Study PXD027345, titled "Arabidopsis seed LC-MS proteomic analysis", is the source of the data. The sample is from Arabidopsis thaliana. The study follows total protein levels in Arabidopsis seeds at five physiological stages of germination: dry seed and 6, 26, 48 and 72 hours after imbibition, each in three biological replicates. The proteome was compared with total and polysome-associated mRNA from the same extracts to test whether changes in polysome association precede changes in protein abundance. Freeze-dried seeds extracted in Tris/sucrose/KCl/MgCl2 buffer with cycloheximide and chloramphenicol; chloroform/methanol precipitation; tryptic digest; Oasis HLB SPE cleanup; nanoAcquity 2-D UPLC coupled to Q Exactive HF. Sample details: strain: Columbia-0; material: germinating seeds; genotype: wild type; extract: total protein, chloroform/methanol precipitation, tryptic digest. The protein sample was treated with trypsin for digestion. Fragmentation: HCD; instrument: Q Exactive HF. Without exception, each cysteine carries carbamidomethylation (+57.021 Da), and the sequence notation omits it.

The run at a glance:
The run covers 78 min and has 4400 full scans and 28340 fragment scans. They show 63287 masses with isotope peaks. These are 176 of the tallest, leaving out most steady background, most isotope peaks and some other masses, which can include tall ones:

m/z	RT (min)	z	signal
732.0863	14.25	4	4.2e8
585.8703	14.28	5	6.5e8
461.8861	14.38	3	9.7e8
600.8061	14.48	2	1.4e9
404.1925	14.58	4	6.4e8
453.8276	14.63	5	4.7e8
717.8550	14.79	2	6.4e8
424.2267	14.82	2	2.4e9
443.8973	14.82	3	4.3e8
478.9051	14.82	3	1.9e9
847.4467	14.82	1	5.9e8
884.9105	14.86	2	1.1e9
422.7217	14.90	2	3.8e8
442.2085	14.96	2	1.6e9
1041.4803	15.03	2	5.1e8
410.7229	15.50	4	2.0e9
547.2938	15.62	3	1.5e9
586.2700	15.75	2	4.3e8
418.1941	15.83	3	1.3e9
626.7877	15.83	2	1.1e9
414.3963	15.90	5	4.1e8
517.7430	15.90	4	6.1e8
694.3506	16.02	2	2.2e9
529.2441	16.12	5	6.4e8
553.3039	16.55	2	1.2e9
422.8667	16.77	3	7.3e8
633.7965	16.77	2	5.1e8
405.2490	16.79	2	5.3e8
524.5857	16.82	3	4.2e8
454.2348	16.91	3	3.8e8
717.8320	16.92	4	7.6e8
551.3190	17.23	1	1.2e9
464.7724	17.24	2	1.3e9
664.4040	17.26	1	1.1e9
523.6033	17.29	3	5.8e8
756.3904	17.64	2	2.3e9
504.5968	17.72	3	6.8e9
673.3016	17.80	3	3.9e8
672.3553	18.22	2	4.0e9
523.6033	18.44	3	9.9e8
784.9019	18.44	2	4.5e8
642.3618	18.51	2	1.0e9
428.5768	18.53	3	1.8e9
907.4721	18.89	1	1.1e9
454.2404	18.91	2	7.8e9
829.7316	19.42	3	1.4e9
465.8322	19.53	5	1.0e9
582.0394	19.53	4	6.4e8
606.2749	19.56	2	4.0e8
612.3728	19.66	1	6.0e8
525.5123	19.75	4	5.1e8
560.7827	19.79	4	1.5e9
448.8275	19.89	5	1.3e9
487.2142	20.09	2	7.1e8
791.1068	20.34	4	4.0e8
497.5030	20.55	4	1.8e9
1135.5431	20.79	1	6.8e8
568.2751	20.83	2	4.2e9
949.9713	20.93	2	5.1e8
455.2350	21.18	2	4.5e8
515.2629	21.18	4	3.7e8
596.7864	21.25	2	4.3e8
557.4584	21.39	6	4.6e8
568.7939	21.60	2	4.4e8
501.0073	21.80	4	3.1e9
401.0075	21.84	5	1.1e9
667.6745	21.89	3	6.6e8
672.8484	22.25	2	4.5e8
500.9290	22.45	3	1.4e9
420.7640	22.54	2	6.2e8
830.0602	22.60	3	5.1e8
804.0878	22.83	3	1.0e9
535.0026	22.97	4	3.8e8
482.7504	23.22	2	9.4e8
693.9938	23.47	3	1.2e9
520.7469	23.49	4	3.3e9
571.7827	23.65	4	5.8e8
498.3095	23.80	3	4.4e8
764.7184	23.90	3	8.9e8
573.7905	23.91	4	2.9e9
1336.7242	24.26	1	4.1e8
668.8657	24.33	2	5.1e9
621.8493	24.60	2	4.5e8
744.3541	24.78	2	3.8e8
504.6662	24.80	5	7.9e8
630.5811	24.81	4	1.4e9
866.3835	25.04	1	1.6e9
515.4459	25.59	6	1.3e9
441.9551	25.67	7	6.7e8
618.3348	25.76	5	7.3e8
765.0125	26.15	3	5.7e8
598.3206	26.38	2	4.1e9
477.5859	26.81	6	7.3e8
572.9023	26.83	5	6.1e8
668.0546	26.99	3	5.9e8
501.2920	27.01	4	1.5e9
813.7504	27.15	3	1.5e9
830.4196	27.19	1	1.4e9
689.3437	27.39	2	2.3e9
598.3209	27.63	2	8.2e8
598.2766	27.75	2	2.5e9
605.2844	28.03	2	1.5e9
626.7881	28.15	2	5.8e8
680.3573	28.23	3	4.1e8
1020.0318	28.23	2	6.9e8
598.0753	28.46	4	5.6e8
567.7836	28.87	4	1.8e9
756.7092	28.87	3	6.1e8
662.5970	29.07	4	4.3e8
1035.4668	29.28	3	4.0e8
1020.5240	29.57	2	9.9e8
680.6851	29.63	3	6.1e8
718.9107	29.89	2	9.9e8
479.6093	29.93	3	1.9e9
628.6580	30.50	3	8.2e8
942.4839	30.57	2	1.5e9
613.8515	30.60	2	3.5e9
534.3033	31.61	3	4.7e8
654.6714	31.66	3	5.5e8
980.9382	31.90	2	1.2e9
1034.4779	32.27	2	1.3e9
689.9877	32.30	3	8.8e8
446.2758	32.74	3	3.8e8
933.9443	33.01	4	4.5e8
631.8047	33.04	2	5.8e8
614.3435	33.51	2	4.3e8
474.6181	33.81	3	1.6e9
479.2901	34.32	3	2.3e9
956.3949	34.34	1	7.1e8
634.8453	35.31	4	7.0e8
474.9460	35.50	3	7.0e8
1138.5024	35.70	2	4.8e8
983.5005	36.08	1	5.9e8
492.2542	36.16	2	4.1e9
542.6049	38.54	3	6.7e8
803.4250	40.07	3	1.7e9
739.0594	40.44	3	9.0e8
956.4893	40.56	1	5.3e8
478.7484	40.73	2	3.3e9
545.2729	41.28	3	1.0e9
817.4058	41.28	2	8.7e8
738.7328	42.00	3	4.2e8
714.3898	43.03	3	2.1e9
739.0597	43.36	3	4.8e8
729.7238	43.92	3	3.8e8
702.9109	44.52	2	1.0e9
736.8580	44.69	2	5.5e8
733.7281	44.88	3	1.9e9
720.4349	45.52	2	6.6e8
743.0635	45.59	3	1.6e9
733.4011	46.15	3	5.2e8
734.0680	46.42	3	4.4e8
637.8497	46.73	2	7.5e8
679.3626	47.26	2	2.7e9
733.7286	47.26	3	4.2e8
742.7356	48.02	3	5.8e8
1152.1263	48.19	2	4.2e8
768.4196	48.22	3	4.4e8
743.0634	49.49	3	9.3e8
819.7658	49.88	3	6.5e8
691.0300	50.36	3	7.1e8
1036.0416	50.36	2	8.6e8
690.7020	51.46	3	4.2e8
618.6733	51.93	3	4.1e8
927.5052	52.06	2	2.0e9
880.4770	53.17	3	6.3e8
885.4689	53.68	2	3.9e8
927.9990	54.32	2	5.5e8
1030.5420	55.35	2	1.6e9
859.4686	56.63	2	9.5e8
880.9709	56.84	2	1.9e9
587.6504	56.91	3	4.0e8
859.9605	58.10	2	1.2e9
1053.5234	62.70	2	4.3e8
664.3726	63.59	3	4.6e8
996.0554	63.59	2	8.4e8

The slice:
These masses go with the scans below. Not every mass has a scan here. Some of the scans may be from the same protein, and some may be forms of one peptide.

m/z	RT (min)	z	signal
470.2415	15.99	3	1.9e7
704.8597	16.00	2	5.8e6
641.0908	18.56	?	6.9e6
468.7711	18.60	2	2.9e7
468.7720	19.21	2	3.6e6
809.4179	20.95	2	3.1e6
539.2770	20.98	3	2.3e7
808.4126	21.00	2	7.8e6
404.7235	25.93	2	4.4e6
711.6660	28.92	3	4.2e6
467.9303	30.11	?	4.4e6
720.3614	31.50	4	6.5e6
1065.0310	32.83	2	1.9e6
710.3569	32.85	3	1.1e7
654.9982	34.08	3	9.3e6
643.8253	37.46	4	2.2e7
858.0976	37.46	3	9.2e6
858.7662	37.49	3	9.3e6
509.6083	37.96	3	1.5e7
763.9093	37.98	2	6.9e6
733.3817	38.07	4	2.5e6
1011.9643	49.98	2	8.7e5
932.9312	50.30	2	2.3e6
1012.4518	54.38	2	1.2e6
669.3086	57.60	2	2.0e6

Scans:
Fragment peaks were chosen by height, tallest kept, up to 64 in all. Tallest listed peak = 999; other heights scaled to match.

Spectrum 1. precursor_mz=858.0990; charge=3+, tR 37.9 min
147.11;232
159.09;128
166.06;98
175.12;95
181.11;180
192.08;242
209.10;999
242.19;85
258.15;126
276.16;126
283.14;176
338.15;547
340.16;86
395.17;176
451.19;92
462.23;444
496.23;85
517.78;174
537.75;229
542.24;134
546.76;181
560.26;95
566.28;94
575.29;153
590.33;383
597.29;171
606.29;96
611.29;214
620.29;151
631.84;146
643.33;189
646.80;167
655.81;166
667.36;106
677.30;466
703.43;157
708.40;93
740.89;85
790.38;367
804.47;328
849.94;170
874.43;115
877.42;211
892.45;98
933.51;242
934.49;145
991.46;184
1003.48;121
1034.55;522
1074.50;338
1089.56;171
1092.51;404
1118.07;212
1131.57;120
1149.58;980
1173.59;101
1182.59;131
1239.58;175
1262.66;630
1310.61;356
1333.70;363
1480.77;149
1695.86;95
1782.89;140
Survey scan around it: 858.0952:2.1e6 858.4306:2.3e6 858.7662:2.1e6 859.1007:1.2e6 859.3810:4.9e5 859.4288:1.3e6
Top hit: AHEGPGQLSGGTFALDTETLKWEK
Certainty: almost certain
Protein: Thiohydroximate-O-sulfate sulfur/sulfate-lyase (nitrile-forming) NSP2 (NSP2, O49326)
Marked peaks: [(147.11, "y1"), (276.16, "y2"), (462.23, "y3"), (590.33, "y4"), (804.47, "y6"), (933.51, "y7"), (1034.55, "y8"), (517.78, "y8++"), (1149.58, "y9"), (575.29, "y9++"), (1262.66, "y10"), (631.84, "y10++"), (1333.70, "y11"), (667.36, "y11++"), (1480.77, "y12"), (740.89, "y12++"), (1695.86, "y15"), (1782.89, "y16"), (1089.56, "y20++"), (1118.07, "y21++"), (1182.59, "y22++"), (209.10, "b2"), (338.15, "b3"), (395.17, "b4"), (677.30, "b7"), (790.38, "b8"), (877.42, "b9"), (991.46, "b11"), (496.23, "b11++"), (1092.51, "b12"), (546.76, "b12++"), (1239.58, "b13"), (620.29, "b13++"), (1310.61, "b14"), (655.81, "b14++"), (258.15, "y2-H2O"), (1131.57, "y9-H2O"), (1173.59, "y22-H2O++"), (1074.50, "b12-H2O"), (537.75, "b12-H2O++"), (611.29, "b13-H2O++"), (646.80, "b14-H2O++"), (181.11, "a2"), (242.19, "internal LK"), (283.14, "internal PGQ"), (340.16, "internal GPGQ"), (159.09, "imm. W")]

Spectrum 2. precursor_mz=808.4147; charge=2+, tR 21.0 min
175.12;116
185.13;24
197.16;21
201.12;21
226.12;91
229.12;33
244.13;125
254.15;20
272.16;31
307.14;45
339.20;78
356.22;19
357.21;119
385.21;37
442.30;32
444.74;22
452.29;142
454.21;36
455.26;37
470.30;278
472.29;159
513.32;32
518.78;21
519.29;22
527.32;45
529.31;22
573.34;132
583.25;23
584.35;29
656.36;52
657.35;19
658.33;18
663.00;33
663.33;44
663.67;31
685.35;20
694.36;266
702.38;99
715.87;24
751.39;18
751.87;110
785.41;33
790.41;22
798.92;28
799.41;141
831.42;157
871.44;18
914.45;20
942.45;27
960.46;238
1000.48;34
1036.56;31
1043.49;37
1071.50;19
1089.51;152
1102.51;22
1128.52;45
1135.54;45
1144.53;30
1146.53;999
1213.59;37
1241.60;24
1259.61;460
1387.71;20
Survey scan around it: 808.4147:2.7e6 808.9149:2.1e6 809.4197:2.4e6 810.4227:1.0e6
Top hit: LDKLGEEEETPSIR
Certainty: almost certain
Protein: Thiohydroximate-O-sulfate sulfur/sulfate-lyase (nitrile-forming) NSP2 (NSP2, O49326)
Marked peaks: [(175.12, "y1"), (472.29, "y4"), (573.34, "y5"), (702.38, "y6"), (831.42, "y7"), (960.46, "y8"), (1089.51, "y9"), (1146.53, "y10"), (1259.61, "y11"), (1387.71, "y12"), (694.36, "y12++"), (751.87, "y13++"), (229.12, "b2"), (357.21, "b3"), (470.30, "b4"), (527.32, "b5"), (656.36, "b6"), (785.41, "b7"), (914.45, "b8"), (1043.49, "b9"), (1144.53, "b10"), (1241.60, "b11"), (455.26, "y4-NH3"), (685.35, "y6-NH3"), (942.45, "y8-H2O"), (1071.50, "y9-H2O"), (1128.52, "y10-H2O"), (339.20, "b3-H2O"), (452.29, "b4-H2O"), (201.12, "a2"), (442.30, "a4"), (1213.59, "a11"), (799.41, "prec-H2O++"), (244.13, "internal DK")]

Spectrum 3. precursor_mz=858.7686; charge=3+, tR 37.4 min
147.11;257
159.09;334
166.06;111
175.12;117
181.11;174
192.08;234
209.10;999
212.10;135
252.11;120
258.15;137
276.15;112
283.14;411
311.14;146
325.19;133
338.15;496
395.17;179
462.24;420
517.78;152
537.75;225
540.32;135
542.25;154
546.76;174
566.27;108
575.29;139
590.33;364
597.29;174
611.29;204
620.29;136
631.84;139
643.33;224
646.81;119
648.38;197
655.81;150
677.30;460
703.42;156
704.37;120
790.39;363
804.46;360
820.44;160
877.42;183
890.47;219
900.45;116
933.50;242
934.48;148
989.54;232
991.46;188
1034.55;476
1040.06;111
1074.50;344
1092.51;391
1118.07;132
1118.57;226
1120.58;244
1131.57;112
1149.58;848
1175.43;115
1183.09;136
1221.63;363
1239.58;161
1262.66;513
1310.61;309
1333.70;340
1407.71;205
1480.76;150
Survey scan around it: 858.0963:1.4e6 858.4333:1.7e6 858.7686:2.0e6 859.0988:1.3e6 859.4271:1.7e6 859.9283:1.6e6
Top hit: AHEGPGQLSGGTFALDTETLKWEK picked at isotope +2
Certainty: almost certain
Protein: Thiohydroximate-O-sulfate sulfur/sulfate-lyase (nitrile-forming) NSP2 (NSP2, O49326)
Marked peaks: [(147.11, "y1"), (276.15, "y2"), (462.24, "y3"), (590.33, "y4"), (703.42, "y5"), (804.46, "y6"), (933.50, "y7"), (1034.55, "y8"), (517.78, "y8++"), (1149.58, "y9"), (575.29, "y9++"), (1262.66, "y10"), (631.84, "y10++"), (1333.70, "y11"), (1480.76, "y12"), (1118.07, "y21++"), (209.10, "b2"), (338.15, "b3"), (395.17, "b4"), (677.30, "b7"), (790.39, "b8"), (877.42, "b9"), (991.46, "b11"), (1092.51, "b12"), (546.76, "b12++"), (1239.58, "b13"), (620.29, "b13++"), (1310.61, "b14"), (655.81, "b14++"), (258.15, "y2-H2O"), (1131.57, "y9-H2O"), (1074.50, "b12-H2O"), (537.75, "b12-H2O++"), (611.29, "b13-H2O++"), (646.81, "b14-H2O++"), (181.11, "a2"), (212.10, "internal GPG"), (159.09, "imm. W"), (1118.57, "y21++ isotope")]

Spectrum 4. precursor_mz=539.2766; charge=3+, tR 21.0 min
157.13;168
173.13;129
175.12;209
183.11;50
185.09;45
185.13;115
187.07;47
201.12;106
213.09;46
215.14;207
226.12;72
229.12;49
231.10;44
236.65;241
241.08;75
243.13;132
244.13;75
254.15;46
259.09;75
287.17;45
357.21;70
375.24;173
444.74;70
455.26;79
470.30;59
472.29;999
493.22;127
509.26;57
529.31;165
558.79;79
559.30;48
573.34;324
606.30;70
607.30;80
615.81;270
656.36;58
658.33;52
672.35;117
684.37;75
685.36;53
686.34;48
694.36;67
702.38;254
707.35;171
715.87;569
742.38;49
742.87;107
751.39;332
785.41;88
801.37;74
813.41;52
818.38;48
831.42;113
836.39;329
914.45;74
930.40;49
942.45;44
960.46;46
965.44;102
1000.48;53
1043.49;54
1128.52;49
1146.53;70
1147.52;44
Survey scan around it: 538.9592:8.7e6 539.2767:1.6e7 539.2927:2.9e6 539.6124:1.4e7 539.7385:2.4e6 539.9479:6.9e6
The same neutral mass as scan 2, at another charge and at about the same time. Recurring here: scan 2's y1, y4, y5, y6, y7, y8, y10 and y12++.
Top hit: LDKLGEEEETPSIR
Certainty: almost certain
Protein: Thiohydroximate-O-sulfate sulfur/sulfate-lyase (nitrile-forming) NSP2 (NSP2, O49326)
Marked peaks: [(175.12, "y1"), (375.24, "y3"), (472.29, "y4"), (236.65, "y4++"), (573.34, "y5"), (287.17, "y5++"), (702.38, "y6"), (831.42, "y7"), (960.46, "y8"), (1146.53, "y10"), (694.36, "y12++"), (229.12, "b2"), (357.21, "b3"), (470.30, "b4"), (656.36, "b6"), (785.41, "b7"), (914.45, "b8"), (1043.49, "b9"), (455.26, "y4-NH3"), (684.37, "y6-H2O"), (685.36, "y6-NH3"), (813.41, "y7-H2O"), (942.45, "y8-H2O"), (1128.52, "y10-H2O"), (742.87, "y13-H2O++"), (201.12, "a2"), (185.09, "internal PS"), (187.07, "internal GE"), (213.09, "internal ET-H2O"), (231.10, "internal ET"), (241.08, "internal EE-H2O"), (244.13, "internal DK"), (259.09, "internal EE")]

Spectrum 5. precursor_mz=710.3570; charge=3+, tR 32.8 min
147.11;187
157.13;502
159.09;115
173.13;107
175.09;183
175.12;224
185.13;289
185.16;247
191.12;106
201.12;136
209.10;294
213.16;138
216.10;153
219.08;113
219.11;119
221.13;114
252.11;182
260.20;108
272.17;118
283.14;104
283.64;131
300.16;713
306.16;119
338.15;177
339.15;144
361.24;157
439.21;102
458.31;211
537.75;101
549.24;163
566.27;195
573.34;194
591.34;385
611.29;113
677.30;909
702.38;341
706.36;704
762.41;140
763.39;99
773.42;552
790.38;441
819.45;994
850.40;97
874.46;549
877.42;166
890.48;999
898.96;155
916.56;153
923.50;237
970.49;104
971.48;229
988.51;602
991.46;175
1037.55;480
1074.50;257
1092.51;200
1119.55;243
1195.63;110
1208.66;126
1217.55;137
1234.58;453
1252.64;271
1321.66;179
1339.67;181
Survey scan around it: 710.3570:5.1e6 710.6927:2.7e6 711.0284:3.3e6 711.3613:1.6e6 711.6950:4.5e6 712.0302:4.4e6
Against scan 1, this peptide measures about 443.23 Da lighter. The peaks in common include scan 1's b2, b3, b7, b8, b9, b11, b12 and y1. Moved by the same mass: scan 1's y6 to 361.24 (y3 here), y8 to 591.34 (y5 here), y9 to 706.36 (y6 here), y10 to 819.45 (y7 here), y11 to 890.48 (y8 here).
Top hit: AHEGPGQLSGGTFALDTETLK
Certainty: almost certain
Protein: Thiohydroximate-O-sulfate sulfur/sulfate-lyase (nitrile-forming) NSP2 (NSP2, O49326)
Marked peaks: [(147.11, "y1"), (260.20, "y2"), (361.24, "y3"), (591.34, "y5"), (706.36, "y6"), (819.45, "y7"), (890.48, "y8"), (1037.55, "y9"), (1252.64, "y12"), (1339.67, "y13"), (209.10, "b2"), (338.15, "b3"), (549.24, "b6"), (677.30, "b7"), (339.15, "b7++"), (790.38, "b8"), (877.42, "b9"), (439.21, "b9++"), (991.46, "b11"), (1092.51, "b12"), (1321.66, "y13-H2O"), (1074.50, "b12-H2O"), (537.75, "b12-H2O++"), (611.29, "b13-H2O++"), (157.13, "internal AL-CO"), (173.13, "internal LS-CO"), (185.13, "internal AL"), (191.12, "internal FA-CO"), (201.12, "internal LS"), (216.10, "internal GGT"), (219.11, "internal FA"), (283.14, "internal PGQ"), (300.16, "internal ALD")]

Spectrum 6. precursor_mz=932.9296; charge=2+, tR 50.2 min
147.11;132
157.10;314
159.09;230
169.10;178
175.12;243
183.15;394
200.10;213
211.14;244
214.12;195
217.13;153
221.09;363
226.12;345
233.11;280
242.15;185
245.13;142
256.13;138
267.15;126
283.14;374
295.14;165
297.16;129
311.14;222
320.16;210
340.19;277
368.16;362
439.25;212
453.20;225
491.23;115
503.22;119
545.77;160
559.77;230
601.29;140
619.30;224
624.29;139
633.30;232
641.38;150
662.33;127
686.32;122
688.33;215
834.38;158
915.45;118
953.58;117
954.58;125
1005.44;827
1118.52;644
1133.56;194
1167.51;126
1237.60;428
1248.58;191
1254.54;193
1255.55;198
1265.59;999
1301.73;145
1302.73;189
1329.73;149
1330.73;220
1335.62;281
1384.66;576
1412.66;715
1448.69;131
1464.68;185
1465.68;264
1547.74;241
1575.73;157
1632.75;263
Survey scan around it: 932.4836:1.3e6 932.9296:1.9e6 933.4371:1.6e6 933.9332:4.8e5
Top hit: AQTNDRFGDLFFYGVD
Certainty: almost certain
Protein: Thiohydroximate-O-sulfate sulfur/sulfate-lyase (nitrile-forming) NSP2 (NSP2, O49326)
Marked peaks: [(233.11, "y2"), (453.20, "y4"), (200.10, "b2"), (686.32, "b6"), (1005.44, "b9"), (503.22, "b9++"), (1118.52, "b10"), (559.77, "b10++"), (1265.59, "b11"), (633.30, "b11++"), (1412.66, "b12"), (1575.73, "b13"), (1632.75, "b14"), (283.14, "b3-H2O"), (624.29, "b11-H2O++"), (1237.60, "a11"), (1384.66, "a12"), (1547.74, "a13"), (320.16, "internal YGV"), (368.16, "internal FYG")]

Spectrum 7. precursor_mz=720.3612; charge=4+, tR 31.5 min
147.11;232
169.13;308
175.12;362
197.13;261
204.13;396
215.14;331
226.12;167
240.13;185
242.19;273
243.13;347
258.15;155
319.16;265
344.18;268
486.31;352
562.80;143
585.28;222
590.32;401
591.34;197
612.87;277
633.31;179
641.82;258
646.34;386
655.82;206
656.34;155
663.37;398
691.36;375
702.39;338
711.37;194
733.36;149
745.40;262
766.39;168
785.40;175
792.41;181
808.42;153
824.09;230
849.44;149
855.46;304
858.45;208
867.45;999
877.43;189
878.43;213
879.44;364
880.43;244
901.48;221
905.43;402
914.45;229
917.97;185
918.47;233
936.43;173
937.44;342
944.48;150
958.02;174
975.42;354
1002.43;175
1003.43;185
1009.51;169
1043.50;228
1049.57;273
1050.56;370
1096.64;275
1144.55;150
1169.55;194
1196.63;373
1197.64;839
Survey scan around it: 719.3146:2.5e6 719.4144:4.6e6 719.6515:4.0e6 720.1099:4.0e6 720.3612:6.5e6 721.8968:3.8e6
Top hit: LDKLGEEEETPSIRGWSASTTGTIDGK picked at isotope +1
Certainty: highly likely
Protein: Thiohydroximate-O-sulfate sulfur/sulfate-lyase (nitrile-forming) NSP2 (NSP2, O49326)
Marked peaks: [(147.11, "y1"), (204.13, "y2"), (319.16, "y3"), (590.32, "y6"), (691.36, "y7"), (792.41, "y8"), (879.44, "y9"), (867.45, "y17++"), (917.97, "y18++"), (785.40, "b7"), (914.45, "b8"), (1043.50, "b9"), (1144.55, "b10"), (258.15, "y5-H2O++"), (766.39, "y15-H2O++"), (858.45, "y17-H2O++"), (655.82, "b12-H2O++"), (918.47, "y18++ isotope")]

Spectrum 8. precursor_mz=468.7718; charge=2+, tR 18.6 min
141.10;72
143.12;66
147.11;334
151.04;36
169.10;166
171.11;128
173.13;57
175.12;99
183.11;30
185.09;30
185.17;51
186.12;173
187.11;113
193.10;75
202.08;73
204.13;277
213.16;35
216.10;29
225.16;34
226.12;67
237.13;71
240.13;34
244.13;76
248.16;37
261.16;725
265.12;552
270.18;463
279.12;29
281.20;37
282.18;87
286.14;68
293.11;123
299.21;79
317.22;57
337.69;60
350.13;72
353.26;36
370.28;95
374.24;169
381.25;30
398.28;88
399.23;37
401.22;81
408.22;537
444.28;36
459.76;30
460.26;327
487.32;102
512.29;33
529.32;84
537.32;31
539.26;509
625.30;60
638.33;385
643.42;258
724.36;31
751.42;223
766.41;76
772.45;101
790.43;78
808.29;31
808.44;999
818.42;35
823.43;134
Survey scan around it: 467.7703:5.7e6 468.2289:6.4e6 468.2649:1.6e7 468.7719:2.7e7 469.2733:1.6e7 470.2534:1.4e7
Top hit: KGLVMFGGK
Certainty: almost certain
Protein: Thiohydroximate-O-sulfate sulfur/sulfate-lyase (nitrile-forming) NSP2 (NSP2, O49326)
Marked peaks: [(147.11, "y1"), (204.13, "y2"), (261.16, "y3"), (408.22, "y4"), (539.26, "y5"), (638.33, "y6"), (751.42, "y7"), (808.44, "y8"), (186.12, "b2"), (299.21, "b3"), (398.28, "b4"), (529.32, "b5"), (790.43, "b8"), (187.11, "y2-NH3"), (244.13, "y3-NH3"), (169.10, "b2-NH3"), (281.20, "b3-H2O"), (282.18, "b3-NH3"), (381.25, "b4-NH3"), (512.29, "b5-NH3"), (370.28, "a4"), (459.76, "prec-H2O++"), (460.26, "prec-NH3++"), (143.12, "internal GL-CO"), (171.11, "internal GL"), (185.17, "internal LV-CO"), (213.16, "internal LV"), (270.18, "internal GLV"), (279.12, "internal MF"), (401.22, "internal GLVM")]

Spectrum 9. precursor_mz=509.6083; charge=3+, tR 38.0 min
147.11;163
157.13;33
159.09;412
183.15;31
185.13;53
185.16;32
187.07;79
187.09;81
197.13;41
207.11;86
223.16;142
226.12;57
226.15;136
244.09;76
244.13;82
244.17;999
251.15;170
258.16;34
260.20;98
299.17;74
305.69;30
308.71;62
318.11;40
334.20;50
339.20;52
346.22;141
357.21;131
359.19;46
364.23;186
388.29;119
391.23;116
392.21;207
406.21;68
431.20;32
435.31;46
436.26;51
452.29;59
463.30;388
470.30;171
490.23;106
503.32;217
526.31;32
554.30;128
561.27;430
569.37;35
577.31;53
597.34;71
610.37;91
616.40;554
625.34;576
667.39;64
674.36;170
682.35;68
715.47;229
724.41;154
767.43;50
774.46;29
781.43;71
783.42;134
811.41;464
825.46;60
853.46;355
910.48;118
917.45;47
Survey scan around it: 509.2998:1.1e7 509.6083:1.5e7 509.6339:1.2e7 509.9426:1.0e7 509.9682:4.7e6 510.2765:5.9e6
Top hit: HILVFGGEIAMDPK
Certainty: almost certain
Protein: Thiohydroximate-O-sulfate sulfur/sulfate-lyase (nitrile-forming) NSP2 (NSP2, O49326)
Marked peaks: [(147.11, "y1"), (244.17, "y2"), (359.19, "y3"), (490.23, "y4"), (561.27, "y5"), (674.36, "y6"), (917.45, "y9"), (251.15, "b2"), (364.23, "b3"), (463.30, "b4"), (610.37, "b5"), (305.69, "b5++"), (667.39, "b6"), (334.20, "b6++"), (724.41, "b7"), (853.46, "b8"), (226.15, "y2-H2O"), (346.22, "b3-H2O"), (223.16, "a2"), (435.31, "a4"), (825.46, "a8"), (157.13, "internal IA-CO"), (185.13, "internal IA"), (187.07, "internal GE"), (244.09, "internal GGE"), (318.11, "internal AMD"), (431.20, "internal IAMD")]

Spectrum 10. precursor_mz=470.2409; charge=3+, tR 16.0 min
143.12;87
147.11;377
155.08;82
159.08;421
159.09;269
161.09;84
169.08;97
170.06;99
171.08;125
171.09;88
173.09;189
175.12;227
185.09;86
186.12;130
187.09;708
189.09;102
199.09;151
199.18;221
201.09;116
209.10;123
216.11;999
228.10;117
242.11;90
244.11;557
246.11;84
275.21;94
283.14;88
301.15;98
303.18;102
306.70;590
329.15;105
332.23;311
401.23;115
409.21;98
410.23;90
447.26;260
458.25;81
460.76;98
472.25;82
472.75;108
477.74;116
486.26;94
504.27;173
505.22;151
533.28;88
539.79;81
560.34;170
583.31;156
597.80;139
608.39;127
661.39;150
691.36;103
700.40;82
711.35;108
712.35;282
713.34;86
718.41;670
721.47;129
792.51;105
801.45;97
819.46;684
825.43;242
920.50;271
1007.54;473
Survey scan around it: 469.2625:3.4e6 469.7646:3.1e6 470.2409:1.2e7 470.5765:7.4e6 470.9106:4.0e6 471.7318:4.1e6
Top hit: GWSASTTGTIDGKK
Certainty: almost certain
Protein: Thiohydroximate-O-sulfate sulfur/sulfate-lyase (nitrile-forming) NSP2 (NSP2, O49326)
Marked peaks: [(147.11, "y1"), (275.21, "y2"), (332.23, "y3"), (447.26, "y4"), (560.34, "y5"), (661.39, "y6"), (718.41, "y7"), (819.46, "y8"), (410.23, "y8++"), (920.50, "y9"), (460.76, "y9++"), (1007.54, "y10"), (504.27, "y10++"), (539.79, "y11++"), (583.31, "y12++"), (244.11, "b2"), (700.40, "y7-H2O"), (801.45, "y8-H2O"), (401.23, "y8-H2O++"), (216.11, "a2"), (159.08, "internal SA"), (161.09, "internal ST-CO"), (171.08, "internal ST-H2O"), (186.12, "internal GK"), (189.09, "internal ST"), (228.10, "internal SAS-H2O"), (246.11, "internal SAS"), (159.09, "imm. W")]

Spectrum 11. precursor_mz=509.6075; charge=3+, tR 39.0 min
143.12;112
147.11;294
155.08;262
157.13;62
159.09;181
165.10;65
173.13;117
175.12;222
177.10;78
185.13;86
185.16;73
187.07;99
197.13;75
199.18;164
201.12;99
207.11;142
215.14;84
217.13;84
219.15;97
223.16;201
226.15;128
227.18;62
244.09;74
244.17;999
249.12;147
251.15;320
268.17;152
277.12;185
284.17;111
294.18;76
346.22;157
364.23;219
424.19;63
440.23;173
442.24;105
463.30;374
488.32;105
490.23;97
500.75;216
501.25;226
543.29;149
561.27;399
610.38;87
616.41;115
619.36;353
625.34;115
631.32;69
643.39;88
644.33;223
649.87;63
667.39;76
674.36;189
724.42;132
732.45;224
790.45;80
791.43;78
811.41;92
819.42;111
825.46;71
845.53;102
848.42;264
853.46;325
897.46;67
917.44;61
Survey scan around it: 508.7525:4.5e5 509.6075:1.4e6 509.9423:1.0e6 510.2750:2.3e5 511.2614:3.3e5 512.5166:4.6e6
Same precursor as scan 9. Shared peaks include scan 9's b7, b8, y1, y2, y4, y5, y6 and y9.
Top hit: HILVFGGEIAMDPK
Certainty: almost certain
Protein: Thiohydroximate-O-sulfate sulfur/sulfate-lyase (nitrile-forming) NSP2 (NSP2, O49326)
Marked peaks: [(147.11, "y1"), (244.17, "y2"), (490.23, "y4"), (561.27, "y5"), (674.36, "y6"), (917.44, "y9"), (251.15, "b2"), (364.23, "b3"), (463.30, "b4"), (610.38, "b5"), (667.39, "b6"), (724.42, "b7"), (853.46, "b8"), (226.15, "y2-H2O"), (346.22, "b3-H2O"), (223.16, "a2"), (825.46, "a8"), (244.09, "internal GGE")]

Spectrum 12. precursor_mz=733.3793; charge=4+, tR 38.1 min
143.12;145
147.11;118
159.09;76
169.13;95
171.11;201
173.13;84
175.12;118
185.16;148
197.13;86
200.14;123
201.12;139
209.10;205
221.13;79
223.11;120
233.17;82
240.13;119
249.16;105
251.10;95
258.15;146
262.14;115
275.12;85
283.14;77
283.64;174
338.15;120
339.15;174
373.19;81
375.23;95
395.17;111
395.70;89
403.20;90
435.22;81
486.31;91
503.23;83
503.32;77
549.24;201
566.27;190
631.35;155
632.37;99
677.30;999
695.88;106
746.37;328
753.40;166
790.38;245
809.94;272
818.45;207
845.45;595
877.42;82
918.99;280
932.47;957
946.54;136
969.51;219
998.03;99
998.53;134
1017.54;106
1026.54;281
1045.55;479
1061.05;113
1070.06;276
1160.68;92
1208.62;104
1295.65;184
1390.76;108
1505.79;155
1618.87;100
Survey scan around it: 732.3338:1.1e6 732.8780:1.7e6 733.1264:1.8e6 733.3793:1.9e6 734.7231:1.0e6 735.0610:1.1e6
Top hit: AHEGPGQLSGGTFALDTETLKWEKLDK picked at isotope +2
Certainty: almost certain
Protein: Thiohydroximate-O-sulfate sulfur/sulfate-lyase (nitrile-forming) NSP2 (NSP2, O49326)
Marked peaks: [(147.11, "y1"), (262.14, "y2"), (375.23, "y3"), (503.32, "y4"), (632.37, "y5"), (818.45, "y6"), (946.54, "y7"), (1160.68, "y9"), (1390.76, "y11"), (695.88, "y11++"), (1505.79, "y12"), (753.40, "y12++"), (1618.87, "y13"), (809.94, "y13++"), (845.45, "y14++"), (918.99, "y15++"), (969.51, "y16++"), (998.03, "y17++"), (1026.54, "y18++"), (1070.06, "y19++"), (209.10, "b2"), (338.15, "b3"), (395.17, "b4"), (549.24, "b6"), (275.12, "b6++"), (677.30, "b7"), (339.15, "b7++"), (790.38, "b8"), (395.70, "b8++"), (877.42, "b9"), (1017.54, "y18-H2O++"), (1061.05, "y19-H2O++"), (173.13, "internal LS-CO"), (201.12, "internal LS"), (240.13, "internal EK-H2O"), (258.15, "internal EK"), (283.14, "internal PGQ"), (159.09, "imm. W"), (998.53, "y17++ isotope")]

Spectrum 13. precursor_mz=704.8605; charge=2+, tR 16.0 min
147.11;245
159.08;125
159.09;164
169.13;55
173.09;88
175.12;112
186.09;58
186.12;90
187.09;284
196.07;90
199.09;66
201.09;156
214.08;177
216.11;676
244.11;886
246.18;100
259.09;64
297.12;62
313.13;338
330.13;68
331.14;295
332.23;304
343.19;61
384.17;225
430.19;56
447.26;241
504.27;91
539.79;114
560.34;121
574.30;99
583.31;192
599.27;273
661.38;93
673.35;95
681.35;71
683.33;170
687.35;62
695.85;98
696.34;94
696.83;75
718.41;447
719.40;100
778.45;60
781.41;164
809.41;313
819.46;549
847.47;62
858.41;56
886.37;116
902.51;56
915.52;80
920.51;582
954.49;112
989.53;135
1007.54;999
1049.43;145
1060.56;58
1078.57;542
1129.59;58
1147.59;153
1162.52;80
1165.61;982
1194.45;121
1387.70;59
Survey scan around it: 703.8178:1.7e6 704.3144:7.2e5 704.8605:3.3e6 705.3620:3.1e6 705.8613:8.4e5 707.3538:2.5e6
Same neutral mass as scan 10, in a different charge state and at about the same time. The peaks in common include scan 10's y5, y7, y8, y9, y10, y10++, y11++ and y12++.
Top hit: GWSASTTGTIDGKK
Certainty: almost certain
Protein: Thiohydroximate-O-sulfate sulfur/sulfate-lyase (nitrile-forming) NSP2 (NSP2, O49326)
Marked peaks: [(147.11, "y1"), (332.23, "y3"), (447.26, "y4"), (560.34, "y5"), (718.41, "y7"), (819.46, "y8"), (920.51, "y9"), (1007.54, "y10"), (504.27, "y10++"), (1078.57, "y11"), (539.79, "y11++"), (1165.61, "y12"), (583.31, "y12++"), (244.11, "b2"), (331.14, "b3"), (989.53, "y10-H2O"), (1060.56, "y11-H2O"), (1147.59, "y12-H2O"), (574.30, "y12-H2O++"), (313.13, "b3-H2O"), (384.17, "b4-H2O"), (216.11, "a2"), (695.85, "prec-H2O++"), (696.34, "prec-NH3++"), (159.08, "internal SA"), (186.12, "internal GK"), (159.09, "imm. W")]

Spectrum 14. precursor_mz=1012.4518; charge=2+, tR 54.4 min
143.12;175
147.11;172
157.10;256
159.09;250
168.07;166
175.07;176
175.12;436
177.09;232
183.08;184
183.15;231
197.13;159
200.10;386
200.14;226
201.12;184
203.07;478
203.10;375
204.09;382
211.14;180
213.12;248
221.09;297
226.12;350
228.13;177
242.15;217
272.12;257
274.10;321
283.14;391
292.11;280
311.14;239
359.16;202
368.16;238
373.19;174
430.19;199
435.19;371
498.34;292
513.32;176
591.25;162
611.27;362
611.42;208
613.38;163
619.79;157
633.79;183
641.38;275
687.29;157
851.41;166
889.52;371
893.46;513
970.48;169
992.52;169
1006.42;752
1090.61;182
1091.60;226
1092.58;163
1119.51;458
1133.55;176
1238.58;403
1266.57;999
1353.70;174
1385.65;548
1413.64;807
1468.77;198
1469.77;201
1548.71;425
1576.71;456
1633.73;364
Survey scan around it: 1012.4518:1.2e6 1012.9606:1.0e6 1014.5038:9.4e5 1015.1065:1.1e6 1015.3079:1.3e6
Top hit: AQTN[Deamidated]DRFGDLFFYGVDSA
Certainty: highly likely
Protein: Thiohydroximate-O-sulfate sulfur/sulfate-lyase (nitrile-forming) NSP2 (NSP2, O49326)
Marked peaks: [(177.09, "y2"), (292.11, "y3"), (611.27, "y6"), (200.10, "b2"), (1006.42, "b9"), (1119.51, "b10"), (1266.57, "b11"), (633.79, "b11++"), (1413.64, "b12"), (1576.71, "b13"), (1633.73, "b14"), (274.10, "y3-H2O"), (430.19, "y5-H2O"), (183.08, "b2-NH3"), (283.14, "b3-H2O"), (1238.58, "a11"), (1385.65, "a12"), (1548.71, "a13"), (272.12, "internal GVD"), (359.16, "internal GVDS"), (368.16, "internal FYG"), (435.19, "internal YGVD")]

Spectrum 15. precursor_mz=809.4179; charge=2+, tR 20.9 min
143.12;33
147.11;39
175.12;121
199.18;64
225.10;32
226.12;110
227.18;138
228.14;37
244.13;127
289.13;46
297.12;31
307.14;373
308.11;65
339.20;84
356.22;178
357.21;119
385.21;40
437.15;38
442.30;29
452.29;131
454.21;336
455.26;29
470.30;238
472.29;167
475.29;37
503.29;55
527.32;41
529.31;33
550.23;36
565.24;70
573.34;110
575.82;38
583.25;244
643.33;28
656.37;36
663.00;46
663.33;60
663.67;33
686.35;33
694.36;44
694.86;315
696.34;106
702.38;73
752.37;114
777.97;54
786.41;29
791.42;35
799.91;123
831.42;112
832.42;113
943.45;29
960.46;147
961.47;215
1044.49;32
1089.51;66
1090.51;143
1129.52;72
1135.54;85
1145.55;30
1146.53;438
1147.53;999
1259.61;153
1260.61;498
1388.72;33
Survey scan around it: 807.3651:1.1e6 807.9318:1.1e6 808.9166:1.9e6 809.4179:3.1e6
Top hit: LDKLGEEEETPSIR picked at isotope +2
Certainty: almost certain
Protein: Thiohydroximate-O-sulfate sulfur/sulfate-lyase (nitrile-forming) NSP2 (NSP2, O49326)
Marked peaks: [(175.12, "y1"), (472.29, "y4"), (573.34, "y5"), (702.38, "y6"), (831.42, "y7"), (960.46, "y8"), (1089.51, "y9"), (1146.53, "y10"), (1259.61, "y11"), (694.36, "y12++"), (357.21, "b3"), (470.30, "b4"), (527.32, "b5"), (656.37, "b6"), (455.26, "y4-NH3"), (339.20, "b3-H2O"), (452.29, "b4-H2O"), (442.30, "a4"), (694.86, "y12++ isotope"), (832.42, "y7 isotope"), (961.47, "y8 isotope"), (1090.51, "y9 isotope"), (1147.53, "y10 isotope"), (1260.61, "y11 isotope")]

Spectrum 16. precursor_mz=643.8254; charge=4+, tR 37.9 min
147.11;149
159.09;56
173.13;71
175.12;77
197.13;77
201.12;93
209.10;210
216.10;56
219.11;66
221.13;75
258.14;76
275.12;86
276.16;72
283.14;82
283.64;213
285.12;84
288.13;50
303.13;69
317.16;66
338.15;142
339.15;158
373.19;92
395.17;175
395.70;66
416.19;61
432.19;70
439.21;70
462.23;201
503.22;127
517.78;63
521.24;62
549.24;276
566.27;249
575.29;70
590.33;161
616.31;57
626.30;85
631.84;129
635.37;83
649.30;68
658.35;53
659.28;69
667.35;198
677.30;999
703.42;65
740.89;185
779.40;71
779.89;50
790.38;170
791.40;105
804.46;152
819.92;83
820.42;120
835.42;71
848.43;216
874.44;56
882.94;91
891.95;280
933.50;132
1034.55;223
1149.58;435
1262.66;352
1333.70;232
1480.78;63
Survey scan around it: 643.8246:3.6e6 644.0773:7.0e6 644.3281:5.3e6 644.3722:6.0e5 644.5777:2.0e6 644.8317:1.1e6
The same neutral mass as scan 1, in a different charge state and at about the same time. Recurring here: scan 1's y9, y9++, y10, y10++, y11, y11++, y12 and y12++.
Top hit: AHEGPGQLSGGTFALDTETLKWEK
Certainty: almost certain
Protein: Thiohydroximate-O-sulfate sulfur/sulfate-lyase (nitrile-forming) NSP2 (NSP2, O49326)
Marked peaks: [(147.11, "y1"), (276.16, "y2"), (462.23, "y3"), (590.33, "y4"), (703.42, "y5"), (804.46, "y6"), (933.50, "y7"), (1034.55, "y8"), (517.78, "y8++"), (1149.58, "y9"), (575.29, "y9++"), (1262.66, "y10"), (631.84, "y10++"), (1333.70, "y11"), (667.35, "y11++"), (1480.78, "y12"), (740.89, "y12++"), (819.92, "y14++"), (848.43, "y15++"), (891.95, "y16++"), (209.10, "b2"), (338.15, "b3"), (395.17, "b4"), (549.24, "b6"), (275.12, "b6++"), (677.30, "b7"), (339.15, "b7++"), (790.38, "b8"), (395.70, "b8++"), (439.21, "b9++"), (258.14, "y2-H2O"), (658.35, "y11-H2O++"), (882.94, "y16-H2O++"), (649.30, "a7"), (173.13, "internal LS-CO"), (201.12, "internal LS"), (216.10, "internal GGT"), (219.11, "internal FA"), (283.14, "internal PGQ"), (303.13, "internal SGGT"), (159.09, "imm. W"), (820.42, "y14++ isotope")]

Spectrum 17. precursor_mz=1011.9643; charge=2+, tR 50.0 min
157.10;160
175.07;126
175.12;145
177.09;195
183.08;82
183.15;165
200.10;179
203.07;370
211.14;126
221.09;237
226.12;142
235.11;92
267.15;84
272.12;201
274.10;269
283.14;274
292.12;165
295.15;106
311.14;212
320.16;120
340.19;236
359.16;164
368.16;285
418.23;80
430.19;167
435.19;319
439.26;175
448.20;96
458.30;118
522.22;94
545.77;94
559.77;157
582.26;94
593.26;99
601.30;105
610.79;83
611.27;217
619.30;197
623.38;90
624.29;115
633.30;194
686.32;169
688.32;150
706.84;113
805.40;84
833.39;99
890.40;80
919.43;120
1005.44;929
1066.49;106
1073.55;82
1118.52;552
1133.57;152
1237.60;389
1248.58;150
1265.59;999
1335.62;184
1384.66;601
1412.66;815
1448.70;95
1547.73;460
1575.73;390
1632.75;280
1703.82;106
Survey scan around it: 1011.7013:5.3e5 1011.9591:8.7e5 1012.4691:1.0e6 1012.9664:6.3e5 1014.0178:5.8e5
Compared with scan 14, this peptide measures about 0.98 Da lighter. Recurring here: that scan's b2, y2, y3 and y6. Shifted by that mass, divided by the ion's charge: that scan's b9 to 1005.44, b10 to 1118.52, b11 to 1265.59, b11++ to 633.30, b12 to 1412.66.
Top hit: AQTNDRFGDLFFYGVDSA
Certainty: almost certain
Protein: Thiohydroximate-O-sulfate sulfur/sulfate-lyase (nitrile-forming) NSP2 (NSP2, O49326)
Marked peaks: [(177.09, "y2"), (292.12, "y3"), (448.20, "y5"), (611.27, "y6"), (200.10, "b2"), (686.32, "b6"), (833.39, "b7"), (1005.44, "b9"), (1118.52, "b10"), (559.77, "b10++"), (1265.59, "b11"), (633.30, "b11++"), (1412.66, "b12"), (706.84, "b12++"), (1575.73, "b13"), (1632.75, "b14"), (274.10, "y3-H2O"), (430.19, "y5-H2O"), (593.26, "y6-H2O"), (183.08, "b2-NH3"), (283.14, "b3-H2O"), (624.29, "b11-H2O++"), (1237.60, "a11"), (1384.66, "a12"), (1547.73, "a13"), (157.10, "internal GV"), (175.07, "internal DS-CO"), (203.07, "internal DS"), (221.09, "internal YG"), (267.15, "internal FF-CO"), (272.12, "internal GVD"), (295.15, "internal FF"), (311.14, "internal FY"), (320.16, "internal YGV"), (359.16, "internal GVDS"), (368.16, "internal FYG"), (435.19, "internal YGVD")]

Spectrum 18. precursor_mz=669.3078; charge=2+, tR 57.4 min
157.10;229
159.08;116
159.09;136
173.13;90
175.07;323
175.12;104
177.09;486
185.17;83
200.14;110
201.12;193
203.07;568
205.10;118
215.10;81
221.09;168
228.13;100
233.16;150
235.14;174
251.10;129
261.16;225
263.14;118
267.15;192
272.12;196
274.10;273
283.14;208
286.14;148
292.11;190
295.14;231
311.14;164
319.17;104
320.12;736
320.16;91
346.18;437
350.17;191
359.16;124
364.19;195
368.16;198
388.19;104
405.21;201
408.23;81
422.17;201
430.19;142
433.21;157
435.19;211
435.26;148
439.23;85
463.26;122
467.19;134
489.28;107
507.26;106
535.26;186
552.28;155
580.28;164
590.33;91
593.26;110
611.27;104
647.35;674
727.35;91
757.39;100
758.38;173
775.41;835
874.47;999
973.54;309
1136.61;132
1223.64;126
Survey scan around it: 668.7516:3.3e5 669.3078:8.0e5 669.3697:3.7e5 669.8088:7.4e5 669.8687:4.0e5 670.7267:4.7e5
Relative to scan 17, this peptide measures about 685.31 Da lighter. The peaks in common include that scan's y2, y3 and y6. Shifted by that mass: scan 17's b9 to 320.12 (b3 here), b10 to 433.21 (b4 here), b11 to 580.28 (b5 here), b12 to 727.35 (b6 here).
Top hit: FGDLFFYGVDSA
Certainty: almost certain
Protein: Thiohydroximate-O-sulfate sulfur/sulfate-lyase (nitrile-forming) NSP2 (NSP2, O49326)
Marked peaks: [(177.09, "y2"), (292.11, "y3"), (611.27, "y6"), (205.10, "b2"), (320.12, "b3"), (433.21, "b4"), (580.28, "b5"), (727.35, "b6"), (159.08, "y2-H2O"), (274.10, "y3-H2O"), (430.19, "y5-H2O"), (593.26, "y6-H2O"), (405.21, "a4"), (552.28, "a5"), (272.12, "internal GVD"), (286.14, "internal GDL"), (320.16, "internal YGV"), (359.16, "internal GVDS"), (368.16, "internal FYG"), (408.23, "internal LFF"), (435.19, "internal YGVD")]
Looks chimeric with: ISYVVQGTGISGR (2+), giving y1 175.12, b2 201.12, y3 319.17, b3 364.19, b4 463.26, y5 489.28, y6 590.33, y7 647.35, y8 775.41, y9 874.47, y10 973.54, y11 1136.61, y12 1223.64

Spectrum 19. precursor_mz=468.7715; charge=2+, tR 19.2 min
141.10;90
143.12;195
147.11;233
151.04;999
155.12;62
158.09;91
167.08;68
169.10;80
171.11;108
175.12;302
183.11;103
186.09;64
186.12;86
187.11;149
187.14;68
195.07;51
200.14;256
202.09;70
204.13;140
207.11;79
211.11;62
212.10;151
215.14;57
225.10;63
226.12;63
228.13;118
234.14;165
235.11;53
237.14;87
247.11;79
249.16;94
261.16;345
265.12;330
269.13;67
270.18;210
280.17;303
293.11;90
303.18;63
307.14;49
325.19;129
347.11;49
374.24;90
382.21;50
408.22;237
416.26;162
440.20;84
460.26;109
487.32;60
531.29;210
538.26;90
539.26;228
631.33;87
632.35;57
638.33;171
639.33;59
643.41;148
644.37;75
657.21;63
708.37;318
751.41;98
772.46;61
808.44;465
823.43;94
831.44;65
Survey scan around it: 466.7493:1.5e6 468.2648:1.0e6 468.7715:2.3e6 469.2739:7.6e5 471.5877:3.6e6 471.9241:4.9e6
Same precursor as scan 8. The peaks in common include scan 8's y1, y2, y3, y4, y5, y6, y7 and y8.
Top hit: KGLVMFGGK
Certainty: almost certain
Protein: Thiohydroximate-O-sulfate sulfur/sulfate-lyase (nitrile-forming) NSP2 (NSP2, O49326)
Marked peaks: [(147.11, "y1"), (204.13, "y2"), (261.16, "y3"), (408.22, "y4"), (539.26, "y5"), (638.33, "y6"), (751.41, "y7"), (808.44, "y8"), (186.12, "b2"), (187.11, "y2-NH3"), (169.10, "b2-NH3"), (460.26, "prec-NH3++"), (270.18, "internal GLV")]

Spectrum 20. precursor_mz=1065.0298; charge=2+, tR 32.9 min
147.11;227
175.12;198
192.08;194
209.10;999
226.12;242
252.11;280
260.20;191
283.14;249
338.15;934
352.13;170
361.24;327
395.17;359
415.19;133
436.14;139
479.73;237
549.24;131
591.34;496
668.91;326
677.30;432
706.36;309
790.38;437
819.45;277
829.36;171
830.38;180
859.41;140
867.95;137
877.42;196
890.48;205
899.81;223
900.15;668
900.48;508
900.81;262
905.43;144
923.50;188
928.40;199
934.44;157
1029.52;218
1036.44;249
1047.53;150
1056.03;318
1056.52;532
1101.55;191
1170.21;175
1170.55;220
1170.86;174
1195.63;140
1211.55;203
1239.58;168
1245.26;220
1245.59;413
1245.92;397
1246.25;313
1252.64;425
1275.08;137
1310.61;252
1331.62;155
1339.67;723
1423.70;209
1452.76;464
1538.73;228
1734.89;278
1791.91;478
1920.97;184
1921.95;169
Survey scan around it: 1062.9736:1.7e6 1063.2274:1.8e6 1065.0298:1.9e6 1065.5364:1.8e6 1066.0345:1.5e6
Same neutral mass as scan 5, at another charge and at about the same time. Recurring here: scan 5's y2, y3, y5, y6, y7, y8, y12 and y13.
Top hit: AHEGPGQLSGGTFALDTETLK
Certainty: almost certain
Protein: Thiohydroximate-O-sulfate sulfur/sulfate-lyase (nitrile-forming) NSP2 (NSP2, O49326)
Marked peaks: [(147.11, "y1"), (260.20, "y2"), (361.24, "y3"), (591.34, "y5"), (706.36, "y6"), (819.45, "y7"), (890.48, "y8"), (1195.63, "y11"), (1252.64, "y12"), (1339.67, "y13"), (1452.76, "y14"), (1734.89, "y17"), (867.95, "y17++"), (1791.91, "y18"), (1920.97, "y19"), (1029.52, "y20++"), (209.10, "b2"), (338.15, "b3"), (395.17, "b4"), (549.24, "b6"), (677.30, "b7"), (790.38, "b8"), (877.42, "b9"), (934.44, "b10"), (1239.58, "b13"), (1310.61, "b14"), (1423.70, "b15"), (1538.73, "b16"), (859.41, "b9-H2O"), (1056.03, "prec-H2O++"), (1056.52, "prec-NH3++"), (283.14, "internal PGQ")]

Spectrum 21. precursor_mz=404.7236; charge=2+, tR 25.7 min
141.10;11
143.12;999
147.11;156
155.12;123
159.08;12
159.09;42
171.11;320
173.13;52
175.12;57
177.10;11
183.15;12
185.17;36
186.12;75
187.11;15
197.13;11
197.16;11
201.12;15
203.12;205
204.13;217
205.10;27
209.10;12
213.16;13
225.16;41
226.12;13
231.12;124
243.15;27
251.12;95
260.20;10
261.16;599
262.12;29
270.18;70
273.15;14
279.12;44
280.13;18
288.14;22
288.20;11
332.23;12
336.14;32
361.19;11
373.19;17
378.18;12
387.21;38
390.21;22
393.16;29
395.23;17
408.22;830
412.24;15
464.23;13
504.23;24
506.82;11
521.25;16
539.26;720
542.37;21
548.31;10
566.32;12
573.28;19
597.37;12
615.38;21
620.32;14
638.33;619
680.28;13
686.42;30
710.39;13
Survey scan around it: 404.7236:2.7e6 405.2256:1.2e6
Compared with scan 19, this peptide measures about 128.10 Da lighter. The peaks in common include that scan's y1, y2, y3, y4, y5 and y6.
Top hit: GLVMFGGK
Certainty: almost certain
Protein: Thiohydroximate-O-sulfate sulfur/sulfate-lyase (nitrile-forming) NSP2 (NSP2, O49326)
Marked peaks: [(147.11, "y1"), (204.13, "y2"), (261.16, "y3"), (408.22, "y4"), (539.26, "y5"), (638.33, "y6"), (171.11, "b2"), (270.18, "b3"), (186.12, "y2-H2O"), (187.11, "y2-NH3"), (243.15, "y3-H2O"), (390.21, "y4-H2O"), (143.12, "a2"), (177.10, "internal FG-CO"), (185.17, "internal LV-CO"), (203.12, "internal VM-CO"), (205.10, "internal FG"), (213.16, "internal LV"), (231.12, "internal VM"), (251.12, "internal MF-CO"), (262.12, "internal FGG"), (279.12, "internal MF"), (336.14, "internal MFG"), (378.18, "internal VMF"), (393.16, "internal MFGG")]

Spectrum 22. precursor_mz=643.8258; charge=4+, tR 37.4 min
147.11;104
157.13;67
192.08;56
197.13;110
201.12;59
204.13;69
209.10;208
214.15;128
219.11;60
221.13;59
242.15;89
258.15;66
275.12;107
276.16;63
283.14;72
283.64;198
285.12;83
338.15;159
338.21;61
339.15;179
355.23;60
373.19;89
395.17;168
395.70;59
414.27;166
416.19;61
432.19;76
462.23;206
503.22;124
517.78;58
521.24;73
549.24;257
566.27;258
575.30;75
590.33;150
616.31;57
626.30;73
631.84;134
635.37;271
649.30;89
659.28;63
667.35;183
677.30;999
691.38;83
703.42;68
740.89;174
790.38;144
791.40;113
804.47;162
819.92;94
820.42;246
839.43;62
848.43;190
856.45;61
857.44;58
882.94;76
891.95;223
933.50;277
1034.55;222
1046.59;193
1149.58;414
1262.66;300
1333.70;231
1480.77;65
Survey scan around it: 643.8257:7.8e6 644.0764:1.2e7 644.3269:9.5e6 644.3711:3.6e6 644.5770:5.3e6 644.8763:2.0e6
The same neutral mass as scan 1, at another charge and at about the same time. Shared peaks include scan 1's y9, y9++, y10, y10++, y11, y11++, y12 and y12++.
Top hit: AHEGPGQLSGGTFALDTETLKWEK
Certainty: almost certain
Protein: Thiohydroximate-O-sulfate sulfur/sulfate-lyase (nitrile-forming) NSP2 (NSP2, O49326)
Marked peaks: [(147.11, "y1"), (276.16, "y2"), (462.23, "y3"), (590.33, "y4"), (804.47, "y6"), (933.50, "y7"), (1034.55, "y8"), (517.78, "y8++"), (1149.58, "y9"), (575.30, "y9++"), (1262.66, "y10"), (631.84, "y10++"), (1333.70, "y11"), (667.35, "y11++"), (1480.77, "y12"), (740.89, "y12++"), (819.92, "y14++"), (848.43, "y15++"), (891.95, "y16++"), (209.10, "b2"), (338.15, "b3"), (395.17, "b4"), (549.24, "b6"), (275.12, "b6++"), (677.30, "b7"), (339.15, "b7++"), (790.38, "b8"), (395.70, "b8++"), (258.15, "y2-H2O"), (839.43, "y15-H2O++"), (882.94, "y16-H2O++"), (649.30, "a7"), (201.12, "internal LS"), (214.15, "internal QL-CO"), (219.11, "internal FA"), (242.15, "internal QL"), (283.14, "internal PGQ")]

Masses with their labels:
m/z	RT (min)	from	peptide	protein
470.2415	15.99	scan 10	GWSASTTGTIDGKK	NSP2
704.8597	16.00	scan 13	GWSASTTGTIDGKK	NSP2
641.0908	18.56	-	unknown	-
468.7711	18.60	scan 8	KGLVMFGGK	NSP2
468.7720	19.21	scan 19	KGLVMFGGK	NSP2
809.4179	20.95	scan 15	LDKLGEEEETPSIR picked at isotope +2	NSP2
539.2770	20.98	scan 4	LDKLGEEEETPSIR	NSP2
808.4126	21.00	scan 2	LDKLGEEEETPSIR	NSP2
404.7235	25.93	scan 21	GLVMFGGK	NSP2
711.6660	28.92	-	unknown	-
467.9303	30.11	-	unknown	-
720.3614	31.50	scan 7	LDKLGEEEETPSIRGWSASTTGTIDGK picked at isotope +1	NSP2
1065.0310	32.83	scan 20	AHEGPGQLSGGTFALDTETLK	NSP2
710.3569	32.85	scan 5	AHEGPGQLSGGTFALDTETLK	NSP2
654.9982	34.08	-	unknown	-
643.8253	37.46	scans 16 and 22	AHEGPGQLSGGTFALDTETLKWEK	NSP2
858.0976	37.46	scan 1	AHEGPGQLSGGTFALDTETLKWEK	NSP2
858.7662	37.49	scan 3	AHEGPGQLSGGTFALDTETLKWEK picked at isotope +2	NSP2
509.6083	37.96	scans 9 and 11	HILVFGGEIAMDPK	NSP2
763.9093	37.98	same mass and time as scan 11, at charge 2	HILVFGGEIAMDPK	NSP2
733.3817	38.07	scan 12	AHEGPGQLSGGTFALDTETLKWEKLDK picked at isotope +2	NSP2
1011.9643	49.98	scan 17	AQTNDRFGDLFFYGVDSA	NSP2
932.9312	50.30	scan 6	AQTNDRFGDLFFYGVD	NSP2
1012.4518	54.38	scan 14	AQTN[Deamidated]DRFGDLFFYGVDSA	NSP2
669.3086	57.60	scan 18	FGDLFFYGVDSA	NSP2

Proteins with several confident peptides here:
- Scans 1, 2, 3, 4, 5, 6, 7, 8, 9, 10, 11, 12, 13, 14, 15, 16, 17, 18, 19, 20, 21 and 22: 12 peptides of Thiohydroximate-O-sulfate sulfur/sulfate-lyase (nitrile-forming) NSP2 (NSP2, O49326). These scans cover residues 380-471 of its 471 residues.